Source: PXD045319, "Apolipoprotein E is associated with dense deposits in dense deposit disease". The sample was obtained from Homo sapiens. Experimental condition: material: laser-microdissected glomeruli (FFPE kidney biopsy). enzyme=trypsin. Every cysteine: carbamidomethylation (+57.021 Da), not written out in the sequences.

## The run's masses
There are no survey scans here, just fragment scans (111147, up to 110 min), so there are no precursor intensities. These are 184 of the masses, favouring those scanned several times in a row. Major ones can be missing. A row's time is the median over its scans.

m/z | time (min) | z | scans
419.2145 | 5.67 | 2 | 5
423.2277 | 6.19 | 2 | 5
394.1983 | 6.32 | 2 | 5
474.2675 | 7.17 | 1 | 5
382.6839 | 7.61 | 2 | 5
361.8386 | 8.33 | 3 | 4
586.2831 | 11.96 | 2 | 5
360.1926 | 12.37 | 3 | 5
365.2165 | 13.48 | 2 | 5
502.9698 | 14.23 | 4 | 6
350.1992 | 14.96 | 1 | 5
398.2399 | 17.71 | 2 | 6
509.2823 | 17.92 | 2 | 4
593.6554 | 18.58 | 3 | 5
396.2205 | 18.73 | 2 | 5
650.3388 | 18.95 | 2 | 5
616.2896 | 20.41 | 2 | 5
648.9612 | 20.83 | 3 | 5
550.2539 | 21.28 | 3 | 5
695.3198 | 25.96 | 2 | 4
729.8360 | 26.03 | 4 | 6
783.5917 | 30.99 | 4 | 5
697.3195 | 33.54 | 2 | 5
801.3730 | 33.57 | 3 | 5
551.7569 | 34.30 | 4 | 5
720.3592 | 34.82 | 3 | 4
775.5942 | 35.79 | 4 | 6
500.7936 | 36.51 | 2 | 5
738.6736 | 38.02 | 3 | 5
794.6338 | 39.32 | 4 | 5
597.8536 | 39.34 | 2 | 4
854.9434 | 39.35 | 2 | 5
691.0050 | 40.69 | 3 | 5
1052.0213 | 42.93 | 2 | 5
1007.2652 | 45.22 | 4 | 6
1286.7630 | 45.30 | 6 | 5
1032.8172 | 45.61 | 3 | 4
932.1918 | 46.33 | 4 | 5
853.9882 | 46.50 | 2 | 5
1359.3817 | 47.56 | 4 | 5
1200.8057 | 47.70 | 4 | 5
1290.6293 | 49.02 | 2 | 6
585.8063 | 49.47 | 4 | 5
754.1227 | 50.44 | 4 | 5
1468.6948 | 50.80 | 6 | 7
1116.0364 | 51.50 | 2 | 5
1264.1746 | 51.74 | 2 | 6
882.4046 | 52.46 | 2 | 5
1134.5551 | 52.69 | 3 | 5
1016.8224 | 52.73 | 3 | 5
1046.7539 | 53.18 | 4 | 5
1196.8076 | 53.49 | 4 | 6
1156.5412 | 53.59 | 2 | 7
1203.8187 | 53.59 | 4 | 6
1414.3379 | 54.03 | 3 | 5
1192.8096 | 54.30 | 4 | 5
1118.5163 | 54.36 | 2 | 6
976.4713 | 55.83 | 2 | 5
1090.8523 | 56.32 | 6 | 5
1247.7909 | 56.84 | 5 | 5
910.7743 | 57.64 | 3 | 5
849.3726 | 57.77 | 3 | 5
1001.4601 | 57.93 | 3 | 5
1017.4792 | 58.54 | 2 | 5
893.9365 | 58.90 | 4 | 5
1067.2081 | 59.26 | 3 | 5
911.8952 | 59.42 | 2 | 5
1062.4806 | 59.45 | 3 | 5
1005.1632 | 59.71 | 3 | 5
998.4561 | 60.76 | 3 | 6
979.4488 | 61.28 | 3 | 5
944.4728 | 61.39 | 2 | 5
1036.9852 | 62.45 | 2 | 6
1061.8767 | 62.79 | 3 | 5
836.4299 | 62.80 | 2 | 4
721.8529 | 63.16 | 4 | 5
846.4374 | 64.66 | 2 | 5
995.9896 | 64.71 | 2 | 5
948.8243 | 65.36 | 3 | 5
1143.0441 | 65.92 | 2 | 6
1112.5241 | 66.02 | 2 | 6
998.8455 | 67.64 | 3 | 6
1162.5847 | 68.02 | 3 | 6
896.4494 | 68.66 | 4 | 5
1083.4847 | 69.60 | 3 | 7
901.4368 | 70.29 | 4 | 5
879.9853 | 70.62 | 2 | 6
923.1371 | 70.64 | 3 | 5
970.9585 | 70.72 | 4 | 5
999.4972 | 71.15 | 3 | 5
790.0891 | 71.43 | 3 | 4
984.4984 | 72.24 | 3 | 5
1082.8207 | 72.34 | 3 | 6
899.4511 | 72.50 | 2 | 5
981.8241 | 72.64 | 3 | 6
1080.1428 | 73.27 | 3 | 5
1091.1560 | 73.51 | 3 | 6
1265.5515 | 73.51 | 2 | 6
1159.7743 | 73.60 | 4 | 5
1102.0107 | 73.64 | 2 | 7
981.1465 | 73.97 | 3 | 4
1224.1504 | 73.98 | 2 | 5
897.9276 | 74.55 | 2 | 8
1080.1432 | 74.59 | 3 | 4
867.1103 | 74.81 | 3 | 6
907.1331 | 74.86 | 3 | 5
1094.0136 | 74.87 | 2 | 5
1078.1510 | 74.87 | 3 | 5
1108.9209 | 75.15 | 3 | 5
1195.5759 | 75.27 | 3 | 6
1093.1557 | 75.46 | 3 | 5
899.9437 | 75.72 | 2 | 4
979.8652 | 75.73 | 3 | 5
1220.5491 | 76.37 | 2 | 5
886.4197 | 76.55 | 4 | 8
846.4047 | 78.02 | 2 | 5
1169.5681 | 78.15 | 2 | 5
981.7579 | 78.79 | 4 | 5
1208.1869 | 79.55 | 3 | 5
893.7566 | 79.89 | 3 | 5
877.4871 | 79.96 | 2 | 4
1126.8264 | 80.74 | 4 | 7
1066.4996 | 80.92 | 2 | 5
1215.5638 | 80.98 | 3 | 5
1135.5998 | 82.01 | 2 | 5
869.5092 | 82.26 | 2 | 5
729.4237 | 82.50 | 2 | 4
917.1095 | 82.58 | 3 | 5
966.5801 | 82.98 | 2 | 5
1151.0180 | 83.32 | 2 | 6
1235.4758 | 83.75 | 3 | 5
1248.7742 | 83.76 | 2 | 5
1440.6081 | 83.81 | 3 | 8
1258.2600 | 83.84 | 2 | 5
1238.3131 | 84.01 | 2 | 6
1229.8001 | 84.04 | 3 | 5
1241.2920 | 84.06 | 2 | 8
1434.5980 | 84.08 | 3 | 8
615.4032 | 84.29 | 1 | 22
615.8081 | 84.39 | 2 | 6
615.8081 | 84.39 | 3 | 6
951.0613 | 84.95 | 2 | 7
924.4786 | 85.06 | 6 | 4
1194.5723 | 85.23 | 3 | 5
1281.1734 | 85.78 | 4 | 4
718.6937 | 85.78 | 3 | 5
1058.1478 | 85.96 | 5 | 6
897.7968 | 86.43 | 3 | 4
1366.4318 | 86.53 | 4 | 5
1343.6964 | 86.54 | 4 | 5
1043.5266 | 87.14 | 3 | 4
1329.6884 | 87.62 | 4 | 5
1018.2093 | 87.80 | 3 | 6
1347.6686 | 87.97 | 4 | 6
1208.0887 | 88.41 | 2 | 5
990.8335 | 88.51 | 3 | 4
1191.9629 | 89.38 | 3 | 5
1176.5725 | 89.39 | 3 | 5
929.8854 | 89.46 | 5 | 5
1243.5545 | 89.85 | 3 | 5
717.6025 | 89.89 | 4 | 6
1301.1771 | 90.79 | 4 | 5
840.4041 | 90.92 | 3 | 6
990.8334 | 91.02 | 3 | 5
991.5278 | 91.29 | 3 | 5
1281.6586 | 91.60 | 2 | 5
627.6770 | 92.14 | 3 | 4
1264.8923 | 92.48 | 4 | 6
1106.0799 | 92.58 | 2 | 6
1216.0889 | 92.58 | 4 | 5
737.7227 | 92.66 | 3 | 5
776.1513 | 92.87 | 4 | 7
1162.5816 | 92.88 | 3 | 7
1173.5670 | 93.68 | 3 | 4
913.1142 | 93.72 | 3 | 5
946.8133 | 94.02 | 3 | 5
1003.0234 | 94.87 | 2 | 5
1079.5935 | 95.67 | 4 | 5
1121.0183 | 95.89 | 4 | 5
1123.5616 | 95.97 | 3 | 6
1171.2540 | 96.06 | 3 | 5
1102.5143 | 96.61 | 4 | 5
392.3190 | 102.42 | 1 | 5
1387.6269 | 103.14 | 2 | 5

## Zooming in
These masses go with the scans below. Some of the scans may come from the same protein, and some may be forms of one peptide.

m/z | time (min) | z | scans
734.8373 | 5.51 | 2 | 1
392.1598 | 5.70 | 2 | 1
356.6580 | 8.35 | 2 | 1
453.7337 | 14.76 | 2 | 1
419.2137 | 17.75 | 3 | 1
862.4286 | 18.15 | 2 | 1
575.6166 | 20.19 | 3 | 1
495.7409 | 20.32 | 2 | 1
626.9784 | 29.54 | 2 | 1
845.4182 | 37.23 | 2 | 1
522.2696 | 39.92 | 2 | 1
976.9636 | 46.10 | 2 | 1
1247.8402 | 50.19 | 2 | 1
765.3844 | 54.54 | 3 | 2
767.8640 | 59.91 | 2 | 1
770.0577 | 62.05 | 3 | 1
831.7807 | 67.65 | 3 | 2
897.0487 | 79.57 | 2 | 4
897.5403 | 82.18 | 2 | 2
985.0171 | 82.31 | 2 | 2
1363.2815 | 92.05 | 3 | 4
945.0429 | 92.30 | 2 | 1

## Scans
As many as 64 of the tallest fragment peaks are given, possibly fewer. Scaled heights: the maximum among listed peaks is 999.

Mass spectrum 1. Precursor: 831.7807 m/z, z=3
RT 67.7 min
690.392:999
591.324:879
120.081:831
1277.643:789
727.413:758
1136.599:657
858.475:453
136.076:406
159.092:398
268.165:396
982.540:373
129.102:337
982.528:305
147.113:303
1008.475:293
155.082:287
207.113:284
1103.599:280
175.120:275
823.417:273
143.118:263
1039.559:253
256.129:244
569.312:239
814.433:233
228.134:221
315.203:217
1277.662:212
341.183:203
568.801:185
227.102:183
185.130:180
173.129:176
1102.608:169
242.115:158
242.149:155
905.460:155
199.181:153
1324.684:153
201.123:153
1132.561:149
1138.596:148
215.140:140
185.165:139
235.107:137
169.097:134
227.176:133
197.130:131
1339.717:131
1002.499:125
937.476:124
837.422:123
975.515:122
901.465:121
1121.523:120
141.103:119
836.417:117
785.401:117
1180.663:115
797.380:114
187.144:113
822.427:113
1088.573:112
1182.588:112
Peptide matches:
1. (+42.01)-AQVLHVPAPFPGTPGPASPPAFPAK, 0.99
Source protein: KN motif and ankyrin repeat domain-containing protein 2 (KANK2, Q63ZY3)
Peak labels: 147.113 [y1]; 315.203 [y3]; 727.413 [y7]; 814.433 [y8]; 982.540 [y10]; 1039.559 [y11]; 1136.599 [y12]; 568.801 [y12^2+]; 242.115 [b2]; 341.183 [b3]; 591.324 [b5]; 690.392 [b6]; 858.475 [b8]; 1102.608 [b10]; 1138.596 [b23^2+]; 129.102 [y1-18]; 201.123 [y2-17]; 1277.643 [y14-17]; 1339.717 [b13-18]; 141.103 [internal PA-28]; 155.082 [internal PG]; 169.097 [internal PA]; 197.130 [internal VP]; 228.134 [internal QV]; 256.129 [internal PGT]; 268.165 [internal VPA]; 120.081 [immonium F]

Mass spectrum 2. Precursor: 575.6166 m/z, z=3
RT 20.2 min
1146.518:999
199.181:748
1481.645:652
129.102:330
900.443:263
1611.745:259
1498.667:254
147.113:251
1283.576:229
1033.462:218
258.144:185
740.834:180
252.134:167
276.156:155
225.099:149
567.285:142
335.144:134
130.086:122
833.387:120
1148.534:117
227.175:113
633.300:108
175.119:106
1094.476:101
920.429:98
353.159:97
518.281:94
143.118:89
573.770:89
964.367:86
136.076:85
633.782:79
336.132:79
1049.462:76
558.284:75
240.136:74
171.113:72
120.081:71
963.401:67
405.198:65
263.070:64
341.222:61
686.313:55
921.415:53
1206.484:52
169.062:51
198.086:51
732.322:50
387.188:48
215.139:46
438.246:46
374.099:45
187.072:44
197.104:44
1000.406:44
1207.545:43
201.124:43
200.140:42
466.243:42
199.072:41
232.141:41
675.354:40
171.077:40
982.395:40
Peptide matches:
1. LIQSHPESAEDLQ(+0.98)EK, 0.99
Source protein: Spectrin alpha chain, non-erythrocytic 1 (SPTAN1, Q13813)
Peak labels: 147.113 [y1]; 276.156 [y2]; 405.198 [y3]; 518.281 [y4]; 633.300 [y5]; 833.387 [y7]; 920.429 [y8]; 1049.462 [y9]; 1146.518 [y10]; 573.770 [y10^2+]; 1283.576 [y11]; 1498.667 [y13]; 1611.745 [y14]; 227.175 [b2]; 1207.545 [b11]; 129.102 [y1-18]; 130.086 [y1-17]; 258.144 [y2-18]; 387.188 [y3-18]; 633.782 [y11-17^2+]; 1481.645 [y13-17]; 740.834 [y13-18^2+]; 199.181 [a2]; 197.104 [internal SH-28]; 225.099 [internal SH]; 335.144 [internal QSH-18]; 353.159 [internal QSH]; 466.243 [internal IQSH]

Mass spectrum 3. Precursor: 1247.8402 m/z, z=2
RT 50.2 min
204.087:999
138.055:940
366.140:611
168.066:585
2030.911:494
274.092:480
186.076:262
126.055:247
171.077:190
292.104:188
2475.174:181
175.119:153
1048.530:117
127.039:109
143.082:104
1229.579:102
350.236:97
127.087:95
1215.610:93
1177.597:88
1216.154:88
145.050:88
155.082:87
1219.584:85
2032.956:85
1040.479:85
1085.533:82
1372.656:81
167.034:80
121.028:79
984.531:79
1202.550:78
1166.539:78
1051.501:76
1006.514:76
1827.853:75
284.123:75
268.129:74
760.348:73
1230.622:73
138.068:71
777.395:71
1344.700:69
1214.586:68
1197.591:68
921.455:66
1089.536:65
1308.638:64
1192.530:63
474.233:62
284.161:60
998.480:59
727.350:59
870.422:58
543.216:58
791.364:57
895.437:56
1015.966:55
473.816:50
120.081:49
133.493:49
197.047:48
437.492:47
Peptide matches: none found

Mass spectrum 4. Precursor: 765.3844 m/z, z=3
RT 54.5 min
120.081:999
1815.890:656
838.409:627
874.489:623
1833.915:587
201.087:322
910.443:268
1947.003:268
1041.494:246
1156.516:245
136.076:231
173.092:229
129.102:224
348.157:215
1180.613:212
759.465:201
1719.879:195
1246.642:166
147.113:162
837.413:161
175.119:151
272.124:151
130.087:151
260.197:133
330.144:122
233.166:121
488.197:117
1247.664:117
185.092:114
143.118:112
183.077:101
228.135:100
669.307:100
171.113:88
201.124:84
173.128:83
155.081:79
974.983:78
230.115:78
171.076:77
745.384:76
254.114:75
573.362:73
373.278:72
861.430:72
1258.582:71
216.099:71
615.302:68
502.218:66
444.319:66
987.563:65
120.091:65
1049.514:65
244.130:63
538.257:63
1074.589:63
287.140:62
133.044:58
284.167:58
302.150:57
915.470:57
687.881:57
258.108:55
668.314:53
Peptide matches:
1. EAFLNTEDKGDSLDSVEALIK, 0.99
Source protein: Spectrin alpha chain, non-erythrocytic 1 (SPTAN1, Q13813)
Peak labels: 147.113 [y1]; 260.197 [y2]; 373.278 [y3]; 444.319 [y4]; 573.362 [y5]; 759.465 [y7]; 874.489 [y8]; 987.563 [y9]; 1246.642 [y12]; 687.881 [y13^2+]; 745.384 [y14^2+]; 1719.879 [y16]; 1833.915 [y17]; 1947.003 [y18]; 201.087 [b2]; 348.157 [b3]; 129.102 [y1-18]; 130.087 [y1-17]; 1815.890 [y17-18]; 183.077 [b2-18]; 330.144 [b3-18]; 173.092 [a2]; 173.128 [internal SL-28]; 201.124 [internal SL]; 216.099 [internal NT]; 228.135 [internal LN]; 244.130 [internal DK]; 120.081 [immonium F]

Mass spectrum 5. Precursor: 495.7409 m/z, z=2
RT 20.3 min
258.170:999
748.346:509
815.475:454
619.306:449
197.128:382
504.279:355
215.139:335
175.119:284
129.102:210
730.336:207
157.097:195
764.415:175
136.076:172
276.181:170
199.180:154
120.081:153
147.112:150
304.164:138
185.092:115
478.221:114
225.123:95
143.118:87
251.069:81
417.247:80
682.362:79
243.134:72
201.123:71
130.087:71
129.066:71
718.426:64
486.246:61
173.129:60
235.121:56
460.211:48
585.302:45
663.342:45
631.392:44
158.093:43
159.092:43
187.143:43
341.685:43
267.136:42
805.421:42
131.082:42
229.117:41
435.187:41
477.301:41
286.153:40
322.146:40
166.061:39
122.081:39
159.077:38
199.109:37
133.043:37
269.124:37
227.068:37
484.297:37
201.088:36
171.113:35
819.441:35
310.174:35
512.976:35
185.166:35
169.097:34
Peptide matches:
1. ELEDSLER, 0.99
Source protein: Huntingtin-interacting protein 1 (HIP1, O00291)
Peak labels: 175.119 [y1]; 304.164 [y2]; 417.247 [y3]; 504.279 [y4]; 619.306 [y5]; 748.346 [y6]; 243.134 [b2]; 158.093 [y1-17]; 286.153 [y2-18]; 730.336 [y6-18]; 225.123 [b2-18]; 215.139 [a2]

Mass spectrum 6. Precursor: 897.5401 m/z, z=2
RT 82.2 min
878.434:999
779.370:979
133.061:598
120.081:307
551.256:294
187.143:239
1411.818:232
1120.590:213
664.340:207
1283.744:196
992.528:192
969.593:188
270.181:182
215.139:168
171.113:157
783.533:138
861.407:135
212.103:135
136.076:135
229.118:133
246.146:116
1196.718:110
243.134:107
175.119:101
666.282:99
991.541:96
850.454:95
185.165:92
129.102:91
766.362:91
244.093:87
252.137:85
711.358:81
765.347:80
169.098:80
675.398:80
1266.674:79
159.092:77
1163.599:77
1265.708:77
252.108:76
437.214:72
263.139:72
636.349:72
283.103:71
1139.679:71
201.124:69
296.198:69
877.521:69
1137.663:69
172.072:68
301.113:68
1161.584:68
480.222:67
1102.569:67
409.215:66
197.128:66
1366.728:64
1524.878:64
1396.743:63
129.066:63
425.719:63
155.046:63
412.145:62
Peptide matches:
1. VAVLGASGGIGQ(+0.98)PLSLLLK, 0.90
Source protein: Malate dehydrogenase, mitochondrial (MDH2, P40926)
Peak labels: 783.533 [y7]; 969.593 [y9]; 1196.718 [y12]; 1283.744 [y13]; 1411.818 [y15]; 1524.878 [y16]; 171.113 [b2]; 270.181 [b3]; 129.102 [y1-18]

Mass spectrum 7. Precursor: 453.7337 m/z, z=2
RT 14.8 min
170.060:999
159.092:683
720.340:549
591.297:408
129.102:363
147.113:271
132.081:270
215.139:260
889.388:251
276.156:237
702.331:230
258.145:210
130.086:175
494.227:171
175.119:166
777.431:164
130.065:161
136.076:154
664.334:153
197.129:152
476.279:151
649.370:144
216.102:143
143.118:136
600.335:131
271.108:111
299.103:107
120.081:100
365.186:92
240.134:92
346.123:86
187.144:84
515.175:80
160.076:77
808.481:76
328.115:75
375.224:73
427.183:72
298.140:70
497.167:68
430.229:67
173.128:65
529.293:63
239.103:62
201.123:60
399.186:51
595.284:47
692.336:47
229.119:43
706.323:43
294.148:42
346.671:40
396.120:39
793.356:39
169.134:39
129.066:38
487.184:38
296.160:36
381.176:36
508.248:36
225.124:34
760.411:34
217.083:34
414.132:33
Peptide matches:
1. ELAVEAM(+15.99)K, 0.99
Source protein: Filamin-binding LIM protein 1 (FBLIM1, Q8WUP2)
Peak labels: 147.113 [y1]; 294.148 [y2]; 365.186 [y3]; 494.227 [y4]; 664.334 [y6]; 129.102 [y1-18]; 130.086 [y1-17]; 430.229 [y4-64]; 239.103 [y4-17^2+]; 600.335 [y6-64]; 225.124 [b2-18]; 296.160 [b3-18]; 215.139 [a2]

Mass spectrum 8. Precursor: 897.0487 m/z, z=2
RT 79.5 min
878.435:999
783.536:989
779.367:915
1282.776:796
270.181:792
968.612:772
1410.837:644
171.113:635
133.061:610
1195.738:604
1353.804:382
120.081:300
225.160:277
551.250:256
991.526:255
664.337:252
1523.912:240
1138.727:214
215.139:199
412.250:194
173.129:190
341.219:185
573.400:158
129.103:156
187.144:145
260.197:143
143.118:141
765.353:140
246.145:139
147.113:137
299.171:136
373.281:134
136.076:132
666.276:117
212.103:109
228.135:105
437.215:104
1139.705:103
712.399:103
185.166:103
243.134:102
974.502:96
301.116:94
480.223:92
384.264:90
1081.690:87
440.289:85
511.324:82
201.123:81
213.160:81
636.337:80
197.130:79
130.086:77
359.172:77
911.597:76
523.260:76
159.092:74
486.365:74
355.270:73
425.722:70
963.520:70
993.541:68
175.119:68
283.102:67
Against scan 6, the neutral mass is about 0.98 Da lighter. Shared peaks include that scan's b2, b3 and y7. Moved by the same mass: that scan's y9 to 968.612, y12 to 1195.738, y13 to 1282.776, y15 to 1410.837, y16 to 1523.912.
Peptide matches:
1. VAVLGASGGIGQPLSLLLK, 0.99
Source protein: Malate dehydrogenase, mitochondrial (MDH2, P40926)
Peak labels: 147.113 [y1]; 260.197 [y2]; 373.281 [y3]; 486.365 [y4]; 573.400 [y5]; 783.536 [y7]; 911.597 [y8]; 968.612 [y9]; 1081.690 [y10]; 1138.727 [y11]; 1195.738 [y12]; 1282.776 [y13]; 1353.804 [y14]; 1410.837 [y15]; 1523.912 [y16]; 171.113 [b2]; 270.181 [b3]; 440.289 [b5]; 511.324 [b6]; 712.399 [b9]; 129.103 [y1-18]; 130.086 [y1-17]; 355.270 [y3-18]; 993.541 [b12-17]; 143.118 [a2]; 173.129 [internal LS-28]; 185.166 [internal VL-28]; 201.123 [internal LS]; 213.160 [internal VL]; 228.135 [internal GGI]; 299.171 [internal IGQ]; 341.219 [internal AVLG]

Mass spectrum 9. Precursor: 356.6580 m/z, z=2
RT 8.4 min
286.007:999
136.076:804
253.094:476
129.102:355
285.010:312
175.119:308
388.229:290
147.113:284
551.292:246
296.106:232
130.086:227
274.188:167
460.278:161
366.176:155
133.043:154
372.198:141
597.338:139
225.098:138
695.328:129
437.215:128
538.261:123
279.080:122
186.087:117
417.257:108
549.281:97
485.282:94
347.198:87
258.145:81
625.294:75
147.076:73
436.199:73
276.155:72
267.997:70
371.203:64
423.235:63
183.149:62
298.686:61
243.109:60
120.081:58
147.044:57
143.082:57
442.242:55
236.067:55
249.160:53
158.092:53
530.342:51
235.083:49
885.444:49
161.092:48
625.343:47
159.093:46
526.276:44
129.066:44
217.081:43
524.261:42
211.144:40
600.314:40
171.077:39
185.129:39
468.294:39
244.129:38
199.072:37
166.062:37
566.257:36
Peptide matches: no confident match

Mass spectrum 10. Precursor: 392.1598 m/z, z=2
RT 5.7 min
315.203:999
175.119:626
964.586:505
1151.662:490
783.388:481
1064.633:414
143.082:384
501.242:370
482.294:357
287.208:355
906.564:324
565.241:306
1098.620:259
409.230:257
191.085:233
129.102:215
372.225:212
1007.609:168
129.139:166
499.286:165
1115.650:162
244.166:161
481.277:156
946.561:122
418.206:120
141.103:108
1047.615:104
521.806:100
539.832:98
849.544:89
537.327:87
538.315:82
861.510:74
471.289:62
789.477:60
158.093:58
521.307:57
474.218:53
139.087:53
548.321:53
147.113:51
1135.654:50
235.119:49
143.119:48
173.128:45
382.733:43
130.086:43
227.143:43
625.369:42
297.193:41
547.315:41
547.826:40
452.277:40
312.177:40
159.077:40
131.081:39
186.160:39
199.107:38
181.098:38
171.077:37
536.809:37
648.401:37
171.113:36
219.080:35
Peptide matches: no peptide assigned

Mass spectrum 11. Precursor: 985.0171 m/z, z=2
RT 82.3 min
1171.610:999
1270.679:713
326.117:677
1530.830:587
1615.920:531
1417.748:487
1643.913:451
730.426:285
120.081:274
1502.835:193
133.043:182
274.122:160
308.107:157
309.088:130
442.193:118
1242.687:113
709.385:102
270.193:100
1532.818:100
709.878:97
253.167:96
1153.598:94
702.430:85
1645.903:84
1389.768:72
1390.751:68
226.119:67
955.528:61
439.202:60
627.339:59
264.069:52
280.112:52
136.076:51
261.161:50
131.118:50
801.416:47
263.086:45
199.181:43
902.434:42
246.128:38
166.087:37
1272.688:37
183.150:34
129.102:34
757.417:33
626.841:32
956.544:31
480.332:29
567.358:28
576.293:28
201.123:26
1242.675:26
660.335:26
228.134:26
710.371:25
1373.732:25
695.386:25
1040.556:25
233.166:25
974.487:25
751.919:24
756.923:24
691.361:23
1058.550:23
Peptide matches:
1. LRPLSYPQTDVFLICF, 0.99
Source protein: Ras-related C3 botulinum toxin substrate 1 (RAC1, P63000) (or a close relative)
Peak labels: 166.087 [y1]; 326.117 [y2]; 439.202 [y3]; 270.193 [b2]; 480.332 [b4]; 567.358 [b5]; 730.426 [b6]; 955.528 [b8]; 1171.610 [b10]; 1270.679 [b11]; 1417.748 [b12]; 709.385 [b12^2+]; 1530.830 [b13]; 1643.913 [b14]; 308.107 [y2-18]; 253.167 [b2-17]; 1153.598 [b10-18]; 626.841 [b11-18^2+]; 756.923 [b13-18^2+]; 702.430 [a6]; 1242.687 [a11]; 1502.835 [a13]; 1615.920 [a14]; 201.123 [internal LS]; 226.119 [internal PQ]; 233.166 [internal FL-28]; 246.128 [internal IC-28]; 261.161 [internal FL]; 274.122 [internal IC]; 442.193 [internal PQTD]; 120.081 [immonium F]; 133.043 [immonium C(cam)]; 136.076 [immonium Y]

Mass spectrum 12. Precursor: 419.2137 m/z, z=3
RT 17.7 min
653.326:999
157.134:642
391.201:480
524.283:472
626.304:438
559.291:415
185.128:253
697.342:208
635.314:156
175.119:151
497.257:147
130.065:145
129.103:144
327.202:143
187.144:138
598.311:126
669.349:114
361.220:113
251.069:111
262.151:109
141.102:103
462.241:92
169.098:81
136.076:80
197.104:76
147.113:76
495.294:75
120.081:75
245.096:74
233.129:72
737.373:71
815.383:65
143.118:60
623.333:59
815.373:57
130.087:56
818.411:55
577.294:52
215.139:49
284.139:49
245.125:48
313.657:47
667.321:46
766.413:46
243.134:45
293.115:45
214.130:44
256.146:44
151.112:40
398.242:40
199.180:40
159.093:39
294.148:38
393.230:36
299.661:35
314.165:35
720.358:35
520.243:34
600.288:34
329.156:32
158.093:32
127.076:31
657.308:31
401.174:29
Peptide matches:
1. GRPWEAPAPM(+15.99)K, 0.99
Source protein: Filamin-binding LIM protein 1 (FBLIM1, Q8WUP2)
Peak labels: 147.113 [y1]; 294.148 [y2]; 391.201 [y3]; 462.241 [y4]; 559.291 [y5]; 214.130 [b2]; 497.257 [b4]; 626.304 [b5]; 313.657 [b5^2+]; 697.342 [b6]; 129.103 [y1-18]; 130.087 [y1-17]; 327.202 [y3-64]; 398.242 [y4-64]; 495.294 [y5-64]; 197.104 [b2-17]; 598.311 [a5]; 669.349 [a6]; 159.093 [immonium W]

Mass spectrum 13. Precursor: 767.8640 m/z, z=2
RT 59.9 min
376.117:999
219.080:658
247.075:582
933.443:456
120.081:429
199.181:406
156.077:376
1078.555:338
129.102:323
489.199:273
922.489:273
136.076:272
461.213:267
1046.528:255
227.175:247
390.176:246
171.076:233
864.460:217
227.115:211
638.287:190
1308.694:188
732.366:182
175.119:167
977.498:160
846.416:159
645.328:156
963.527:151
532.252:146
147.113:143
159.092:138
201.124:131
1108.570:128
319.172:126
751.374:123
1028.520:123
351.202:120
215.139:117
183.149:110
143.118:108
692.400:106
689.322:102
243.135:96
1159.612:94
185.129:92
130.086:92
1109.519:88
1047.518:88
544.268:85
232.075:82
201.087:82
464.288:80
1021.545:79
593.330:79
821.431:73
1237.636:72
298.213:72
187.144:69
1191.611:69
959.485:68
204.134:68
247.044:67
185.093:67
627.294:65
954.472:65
Peptide matches:
1. DMELLSNSLAAYAH, 0.99
Source protein: Protein eva-1 homolog B (EVA1B, Q9NVM1)
Peak labels: 156.077 [y1]; 227.115 [y2]; 390.176 [y3]; 461.213 [y4]; 532.252 [y5]; 645.328 [y6]; 732.366 [y7]; 846.416 [y8]; 933.443 [y9]; 1046.528 [y10]; 1159.612 [y11]; 247.075 [b2]; 376.117 [b3]; 489.199 [b4]; 689.322 [b6]; 1028.520 [y10-18]; 219.080 [a2]; 185.129 [internal LA]; 199.181 [internal LL-28]; 201.124 [internal LS]; 215.139 [internal EL-28]; 227.175 [internal LL]; 243.135 [internal EL]; 136.076 [immonium Y]

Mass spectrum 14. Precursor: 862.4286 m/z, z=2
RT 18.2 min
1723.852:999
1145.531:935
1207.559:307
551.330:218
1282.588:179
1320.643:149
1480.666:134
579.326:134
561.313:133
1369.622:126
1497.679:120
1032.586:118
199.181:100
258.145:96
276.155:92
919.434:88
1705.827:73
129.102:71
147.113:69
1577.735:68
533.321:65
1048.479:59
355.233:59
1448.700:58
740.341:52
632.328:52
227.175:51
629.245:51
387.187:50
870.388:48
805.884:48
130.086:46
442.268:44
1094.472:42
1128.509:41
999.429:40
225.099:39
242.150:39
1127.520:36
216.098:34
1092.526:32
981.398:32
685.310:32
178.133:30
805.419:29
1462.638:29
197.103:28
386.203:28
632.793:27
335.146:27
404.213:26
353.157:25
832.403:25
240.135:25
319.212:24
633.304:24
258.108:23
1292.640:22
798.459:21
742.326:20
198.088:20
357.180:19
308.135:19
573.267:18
Against scan 2, the neutral mass is about 0.99 Da lighter. The peaks in common include scan 2's b2, b11, y1 and y2. Moved by the same mass: scan 2's y3 to 404.213, y5 to 632.328, y7 to 832.403, y8 to 919.434, y9 to 1048.479.
Peptide matches:
1. LIQSHPESAEDLQEK, 0.99
Source protein: Spectrin alpha chain, non-erythrocytic 1 (SPTAN1, Q13813)
Peak labels: 147.113 [y1]; 276.155 [y2]; 404.213 [y3]; 632.328 [y5]; 832.403 [y7]; 919.434 [y8]; 1048.479 [y9]; 1145.531 [y10]; 573.267 [y10^2+]; 1282.588 [y11]; 1369.622 [y12]; 685.310 [y12^2+]; 1497.679 [y13]; 805.884 [y14^2+]; 227.175 [b2]; 355.233 [b3]; 442.268 [b4]; 579.326 [b5]; 805.419 [b7]; 1092.526 [b10]; 1207.559 [b11]; 1320.643 [b12]; 1448.700 [b13]; 1577.735 [b14]; 129.102 [y1-18]; 130.086 [y1-17]; 258.145 [y2-18]; 386.203 [y3-18]; 387.187 [y3-17]; 1127.520 [y10-18]; 1128.509 [y10-17]; 632.793 [y11-18^2+]; 1480.666 [y13-17]; 740.341 [y13-18^2+]; 561.313 [b5-18]; 199.181 [a2]; 551.330 [a5]; 1292.640 [a12]; 1723.852 [precursor]; 197.103 [internal SH-28]; 198.088 [internal QS-18]; 216.098 [internal QS]; 225.099 [internal SH]; 242.150 [internal IQ]; 258.108 [internal QE]; 335.146 [internal QSH-18]; 353.157 [internal QSH]; 629.245 [internal PESAED]

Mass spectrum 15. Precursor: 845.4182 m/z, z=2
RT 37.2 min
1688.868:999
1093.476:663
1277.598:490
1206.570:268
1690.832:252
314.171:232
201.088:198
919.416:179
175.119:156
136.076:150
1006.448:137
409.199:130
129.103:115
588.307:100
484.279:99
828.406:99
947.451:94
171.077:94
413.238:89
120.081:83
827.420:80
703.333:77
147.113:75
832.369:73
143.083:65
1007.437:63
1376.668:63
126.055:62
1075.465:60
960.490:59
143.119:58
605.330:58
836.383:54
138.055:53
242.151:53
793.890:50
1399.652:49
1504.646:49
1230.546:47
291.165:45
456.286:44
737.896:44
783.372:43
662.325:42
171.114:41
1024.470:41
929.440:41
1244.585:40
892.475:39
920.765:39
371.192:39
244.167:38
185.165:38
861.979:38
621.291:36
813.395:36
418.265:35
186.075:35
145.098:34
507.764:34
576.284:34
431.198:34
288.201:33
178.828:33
Peptide matches:
1. AELVAISSSEDEGNLR, 0.99
Source protein: Microtubule-actin cross-linking factor 1, isoforms 1/2/3/4/5 (MACF1, Q9UPN3)
Peak labels: 175.119 [y1]; 288.201 [y2]; 588.307 [y5]; 703.333 [y6]; 832.369 [y7]; 919.416 [y8]; 1006.448 [y9]; 1093.476 [y10]; 1206.570 [y11]; 1277.598 [y12]; 1376.668 [y13]; 201.088 [b2]; 314.171 [b3]; 413.238 [b4]; 484.279 [b5]; 1075.465 [y10-18]; 456.286 [a5]; 143.119 [internal VA-28]; 171.114 [internal VA]

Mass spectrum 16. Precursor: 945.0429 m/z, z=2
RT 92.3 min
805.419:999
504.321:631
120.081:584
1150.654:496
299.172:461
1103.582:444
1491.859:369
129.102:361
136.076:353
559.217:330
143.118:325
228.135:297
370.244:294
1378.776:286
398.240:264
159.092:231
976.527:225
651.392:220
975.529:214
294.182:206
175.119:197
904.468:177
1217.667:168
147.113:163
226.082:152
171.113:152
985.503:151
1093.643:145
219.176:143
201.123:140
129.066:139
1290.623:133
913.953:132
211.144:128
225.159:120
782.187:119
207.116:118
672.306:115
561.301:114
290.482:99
Peptide matches:
1. AVAGVIDLGTVEIFPIFK, 0.98
Source protein: Microtubule-actin cross-linking factor 1, isoforms 1/2/3/4/5 (MACF1, Q9UPN3)
Peak labels: 147.113 [y1]; 294.182 [y2]; 504.321 [y4]; 651.392 [y5]; 1093.643 [y9]; 1150.654 [y10]; 1378.776 [y12]; 1491.859 [y13]; 171.113 [b2]; 299.172 [b4]; 398.240 [b5]; 129.102 [y1-18]; 143.118 [a2]; 370.244 [a5]; 129.066 [internal AG]; 201.123 [internal TV]; 211.144 [internal PI]; 228.135 [internal VAG]; 120.081 [immonium F]

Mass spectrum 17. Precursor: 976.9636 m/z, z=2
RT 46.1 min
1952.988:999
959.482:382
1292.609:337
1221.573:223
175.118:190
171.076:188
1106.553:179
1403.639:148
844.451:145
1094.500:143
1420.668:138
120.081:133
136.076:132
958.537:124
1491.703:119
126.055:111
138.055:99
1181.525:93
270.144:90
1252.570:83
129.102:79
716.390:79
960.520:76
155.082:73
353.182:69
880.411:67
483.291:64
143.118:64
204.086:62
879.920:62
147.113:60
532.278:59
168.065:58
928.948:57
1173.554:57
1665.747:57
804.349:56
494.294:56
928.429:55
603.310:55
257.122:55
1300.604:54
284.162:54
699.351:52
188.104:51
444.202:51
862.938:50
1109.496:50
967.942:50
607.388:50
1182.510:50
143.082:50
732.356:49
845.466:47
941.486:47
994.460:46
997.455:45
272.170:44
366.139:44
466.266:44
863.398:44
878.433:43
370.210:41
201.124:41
Peptide matches:
1. SSLSSAQADFN(+0.98)QLAELDR, 0.98
Source protein: Spectrin alpha chain, non-erythrocytic 1 (SPTAN1, Q13813)
Peak labels: 175.118 [y1]; 532.278 [y4]; 603.310 [y5]; 716.390 [y6]; 844.451 [y7]; 959.482 [y8]; 1106.553 [y9]; 1221.573 [y10]; 1292.609 [y11]; 1420.668 [y12]; 1491.703 [y13]; 1665.747 [y15]; 732.356 [b8]; 994.460 [b10]; 1109.496 [b11]; 941.486 [y8-18]; 270.144 [b3-18]; 444.202 [b5-18]; 1403.639 [b14-18]; 967.942 [precursor-18^2+]; 201.124 [internal SL]; 120.081 [immonium F]

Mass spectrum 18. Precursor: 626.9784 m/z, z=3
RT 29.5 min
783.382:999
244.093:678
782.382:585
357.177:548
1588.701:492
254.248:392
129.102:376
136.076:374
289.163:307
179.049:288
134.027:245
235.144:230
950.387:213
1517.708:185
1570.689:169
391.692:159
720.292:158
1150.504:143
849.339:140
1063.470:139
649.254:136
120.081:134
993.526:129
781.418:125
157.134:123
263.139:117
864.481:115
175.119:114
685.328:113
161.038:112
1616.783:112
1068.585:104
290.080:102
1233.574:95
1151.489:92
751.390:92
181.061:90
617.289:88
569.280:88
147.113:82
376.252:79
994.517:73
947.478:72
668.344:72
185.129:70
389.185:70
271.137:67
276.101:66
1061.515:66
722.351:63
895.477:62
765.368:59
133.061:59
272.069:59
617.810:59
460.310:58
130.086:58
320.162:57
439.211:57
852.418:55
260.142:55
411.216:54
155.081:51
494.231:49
Peptide matches:
1. VYVGNLGN(+0.98)NGN(+0.98)KTELER, 0.30
2. VYVGNLGNN(+0.98)GN(+0.98)KTELER, 0.10
3. VYVGNLGN(+0.98)N(+0.98)GNKTELER, 0.05
4. something unlisted, 0.55
Source protein: Serine/arginine-rich splicing factor 3 (SRSF3, P84103), if the peptide is right
Peak labels, taking the likeliest candidate: 175.119 [y1]; 947.478 [y8]; 1061.515 [y9]; 1233.574 [y11]; 617.289 [y11^2+]; 1517.708 [y14]; 1616.783 [y15]; 263.139 [b2]; 235.144 [a2]; 136.076 [immonium Y]

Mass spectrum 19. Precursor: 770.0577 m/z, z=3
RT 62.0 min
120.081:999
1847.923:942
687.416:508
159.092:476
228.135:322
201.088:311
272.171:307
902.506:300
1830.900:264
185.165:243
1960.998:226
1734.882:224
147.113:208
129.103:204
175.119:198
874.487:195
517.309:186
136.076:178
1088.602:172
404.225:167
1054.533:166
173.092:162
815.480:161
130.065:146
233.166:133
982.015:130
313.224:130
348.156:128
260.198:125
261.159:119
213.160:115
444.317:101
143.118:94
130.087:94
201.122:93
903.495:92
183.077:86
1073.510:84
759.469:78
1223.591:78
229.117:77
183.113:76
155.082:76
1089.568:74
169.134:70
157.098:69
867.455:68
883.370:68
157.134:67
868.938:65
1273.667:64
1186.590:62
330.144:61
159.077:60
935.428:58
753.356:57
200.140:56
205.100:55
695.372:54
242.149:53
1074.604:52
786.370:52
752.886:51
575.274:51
Compared with scan 4, the neutral mass is about 14.02 Da heavier. Recurring here: scan 4's b2, b3, y1, y2, y4, y7 and y8. Shifted by that mass: scan 4's y17 to 1847.923, y18 to 1960.998.
Peptide matches:
1. EAFLNTEDK(+14.02)GDSLDSVEALIK, 0.50
2. EAFLNTE(+14.02)DKGDSLDSVEALIK, 0.15
3. EAFLNTEDKGD(+14.02)SLDSVEALIK, 0.10
4. EAFLNTED(+14.02)KGDSLDSVEALIK, 0.10
Source protein: Spectrin alpha chain, non-erythrocytic 1 (SPTAN1, Q13813)
Peak labels, taking the likeliest candidate: 147.113 [y1]; 260.198 [y2]; 444.317 [y4]; 759.469 [y7]; 874.487 [y8]; 1074.604 [y10]; 867.455 [y16^2+]; 1847.923 [y17]; 1960.998 [y18]; 1054.533 [y19^2+]; 201.088 [b2]; 348.156 [b3]; 575.274 [b5]; 129.103 [y1-18]; 130.087 [y1-17]; 1830.900 [y17-17]; 183.077 [b2-18]; 330.144 [b3-18]; 173.092 [a2]; 183.113 [internal SL-18]; 200.140 [internal K(+14.02)G]; 201.122 [internal SL]; 228.135 [internal LN]; 229.117 [internal LD]; 233.166 [internal FL-28]; 261.159 [internal FL]; 120.081 [immonium F]

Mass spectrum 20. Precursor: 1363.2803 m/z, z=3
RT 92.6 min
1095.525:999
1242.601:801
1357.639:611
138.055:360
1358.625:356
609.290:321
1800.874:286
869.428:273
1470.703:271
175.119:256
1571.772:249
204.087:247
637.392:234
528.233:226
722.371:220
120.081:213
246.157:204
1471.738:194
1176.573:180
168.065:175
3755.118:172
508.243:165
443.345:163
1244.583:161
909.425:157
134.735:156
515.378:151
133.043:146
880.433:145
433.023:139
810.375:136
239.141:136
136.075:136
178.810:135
Peptide matches:
1. SLGQN(+0.98)PTEAELQDM(+15.99)INEVDADGNGTIDFPEFLTMMAR isolated at M+1, 0.60
2. SLGQ(+0.98)NPTEAELQDM(+15.99)INEVDADGNGTIDFPEFLTMMAR isolated at M+1, 0.20
3. something unlisted, 0.20
Source protein: Calmodulin-1 (CALM1, P0DP23), if the peptide is right
Peak labels, taking the likeliest candidate: 175.119 [y1]; 246.157 [y2]; 508.243 [y4]; 609.290 [y5]; 722.371 [y6]; 869.428 [y7]; 1095.525 [y9]; 1242.601 [y10]; 1357.639 [y11]; 1470.703 [y12]; 1571.772 [y13]; 810.375 [b8-18]; 528.233 [internal PTEAE]; 120.081 [immonium F]

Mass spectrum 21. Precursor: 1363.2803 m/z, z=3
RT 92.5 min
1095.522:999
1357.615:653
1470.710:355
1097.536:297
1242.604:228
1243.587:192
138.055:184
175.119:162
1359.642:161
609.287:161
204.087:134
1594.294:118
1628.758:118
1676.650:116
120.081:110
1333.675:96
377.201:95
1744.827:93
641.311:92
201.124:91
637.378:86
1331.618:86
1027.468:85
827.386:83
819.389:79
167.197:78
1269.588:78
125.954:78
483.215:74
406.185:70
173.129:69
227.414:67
Peptide matches:
1. SLGQNPTEAELQDM(+15.99)IN(+0.98)EVDADGNGTIDFPEFLTMMAR isolated at M+1, 0.40
2. SLGQNPTEAELQ(+0.98)DM(+15.99)INEVDADGNGTIDFPEFLTMMAR isolated at M+1, 0.40
3. something unlisted, 0.20
Source protein: Calmodulin-1 (CALM1, P0DP23), if the peptide is right
Peak labels, taking the likeliest candidate: 175.119 [y1]; 377.201 [y3]; 609.287 [y5]; 1095.522 [y9]; 1242.604 [y10]; 1357.615 [y11]; 1470.710 [y12]; 1628.758 [y14]; 201.124 [b2]; 827.386 [b8]; 1027.468 [b10]; 483.215 [b5-17]; 173.129 [a2]; 641.311 [internal PTEAEL]; 120.081 [immonium F]

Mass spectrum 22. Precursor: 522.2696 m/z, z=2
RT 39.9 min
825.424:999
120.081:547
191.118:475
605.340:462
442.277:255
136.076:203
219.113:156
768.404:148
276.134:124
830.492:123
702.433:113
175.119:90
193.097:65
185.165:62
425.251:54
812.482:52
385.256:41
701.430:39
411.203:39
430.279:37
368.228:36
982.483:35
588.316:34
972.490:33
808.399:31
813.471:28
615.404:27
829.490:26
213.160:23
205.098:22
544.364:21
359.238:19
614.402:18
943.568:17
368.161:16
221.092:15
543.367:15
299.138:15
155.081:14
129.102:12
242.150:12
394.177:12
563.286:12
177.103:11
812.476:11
Peptide matches:
1. AFGYYGPLR, 0.99
Source protein: Serine/arginine-rich splicing factor 3 (SRSF3, P84103)
Peak labels: 175.119 [y1]; 385.256 [y3]; 442.277 [y4]; 605.340 [y5]; 768.404 [y6]; 825.424 [y7]; 972.490 [y8]; 219.113 [b2]; 276.134 [b3]; 368.228 [y3-17]; 425.251 [y4-17]; 588.316 [y5-17]; 808.399 [y7-17]; 191.118 [a2]; 155.081 [internal GP]; 177.103 [internal FG-28]; 193.097 [internal GY-28]; 205.098 [internal FG]; 221.092 [internal GY]; 368.161 [internal FGY]; 120.081 [immonium F]; 136.076 [immonium Y]
Further peaks fit a co-eluting peptide: VLQSALAAIR, 2+, precursor 521.32. Ions: 213.160 [b2]; 359.238 [y3]; 430.279 [y4]; 614.402 [y6]; 701.430 [y7]; 829.490 [y8]

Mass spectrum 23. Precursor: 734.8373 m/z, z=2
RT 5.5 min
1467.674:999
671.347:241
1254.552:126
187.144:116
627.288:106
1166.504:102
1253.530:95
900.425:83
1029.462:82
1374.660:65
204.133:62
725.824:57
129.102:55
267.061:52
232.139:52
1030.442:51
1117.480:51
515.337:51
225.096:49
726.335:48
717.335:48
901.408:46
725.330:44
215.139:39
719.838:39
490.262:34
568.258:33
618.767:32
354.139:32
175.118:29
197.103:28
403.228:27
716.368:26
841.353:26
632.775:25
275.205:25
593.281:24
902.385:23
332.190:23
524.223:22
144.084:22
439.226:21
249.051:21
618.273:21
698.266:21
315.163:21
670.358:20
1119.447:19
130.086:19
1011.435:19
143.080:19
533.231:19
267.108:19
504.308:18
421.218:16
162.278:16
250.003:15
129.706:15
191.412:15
Peptide matches:
1. TISHESGEHSAQGK isolated at M+1, 0.85
2. something unlisted, 0.15
Source protein: Endomucin (EMCN, Q9ULC0)
Peak labels: 204.133 [y2]; 332.190 [y3]; 403.228 [y4]; 490.262 [y5]; 900.425 [y9]; 1029.462 [y10]; 1166.504 [y11]; 1253.530 [y12]; 627.288 [y12^2+]; 215.139 [b2]; 439.226 [b4]; 568.258 [b5]; 841.353 [b8]; 533.231 [b10^2+]; 632.775 [b12^2+]; 129.102 [y1-18]; 130.086 [y1-17]; 315.163 [y3-17]; 1011.435 [y10-18]; 618.273 [y12-18^2+]; 618.767 [y12-17^2+]; 421.218 [b4-18]; 524.223 [b10-18^2+]; 187.144 [a2]; 725.330 [precursor-18^2+]; 725.824 [precursor-17^2+]; 1467.674 [precursor]; 354.139 [internal SHE]

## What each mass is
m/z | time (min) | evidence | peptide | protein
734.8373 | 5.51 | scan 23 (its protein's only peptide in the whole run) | TISHESGEHSAQGK isolated at M+1 | EMCN (rests on one peptide)
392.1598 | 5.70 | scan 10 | unassigned | -
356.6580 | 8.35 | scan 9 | unassigned | -
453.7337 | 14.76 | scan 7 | ELAVEAM(+15.99)K | FBLIM1
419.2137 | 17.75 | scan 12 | GRPWEAPAPM(+15.99)K | FBLIM1
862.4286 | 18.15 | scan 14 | LIQSHPESAEDLQEK | SPTAN1
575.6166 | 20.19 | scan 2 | LIQSHPESAEDLQ(+0.98)EK | SPTAN1
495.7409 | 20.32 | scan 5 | ELEDSLER | HIP1
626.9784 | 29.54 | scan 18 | VYVGNLGN(+0.98)NGN(+0.98)KTELER (only a guess) | SRSF3, if the peptide is right
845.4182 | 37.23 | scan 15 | AELVAISSSEDEGNLR | MACF1
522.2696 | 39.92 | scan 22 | AFGYYGPLR | SRSF3
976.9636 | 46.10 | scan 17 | SSLSSAQADFN(+0.98)QLAELDR | SPTAN1
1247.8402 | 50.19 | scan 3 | unassigned | -
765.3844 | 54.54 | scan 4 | EAFLNTEDKGDSLDSVEALIK | SPTAN1
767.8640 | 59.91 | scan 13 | DMELLSNSLAAYAH | EVA1B
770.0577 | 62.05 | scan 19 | EAFLNTEDK(+14.02)GDSLDSVEALIK (site uncertain) | SPTAN1
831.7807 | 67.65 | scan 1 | (+42.01)-AQVLHVPAPFPGTPGPASPPAFPAK | KANK2
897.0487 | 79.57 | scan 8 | VAVLGASGGIGQPLSLLLK | MDH2
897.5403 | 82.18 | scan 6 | VAVLGASGGIGQ(+0.98)PLSLLLK | MDH2
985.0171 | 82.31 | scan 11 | LRPLSYPQTDVFLICF | RAC1 (or a close relative)
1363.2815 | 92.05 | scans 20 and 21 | SLGQN(+0.98)PTEAELQDM(+15.99)INEVDADGNGTIDFPEFLTMMAR isolated at M+1 (uncertain) | CALM1, if the peptide is right
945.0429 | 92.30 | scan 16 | AVAGVIDLGTVEIFPIFK | MACF1

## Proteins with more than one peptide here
- Scans 2, 4, 14, 17 and 19: 3 peptides of Spectrin alpha chain, non-erythrocytic 1 (SPTAN1, Q13813). These scans cover residues 1299-1313, 1465-1485 and 2138-2155 of its 2472 residues.
- Scans 7 and 12: 2 peptides of Filamin-binding LIM protein 1 (FBLIM1, Q8WUP2). These scans cover residues 40-50 and 194-201 of its 373 residues.
- Scans 15 and 16: 2 peptides of Microtubule-actin cross-linking factor 1, isoforms 1/2/3/4/5 (MACF1, Q9UPN3). These scans cover residues 572-587 and 1547-1564 of its 7388 residues.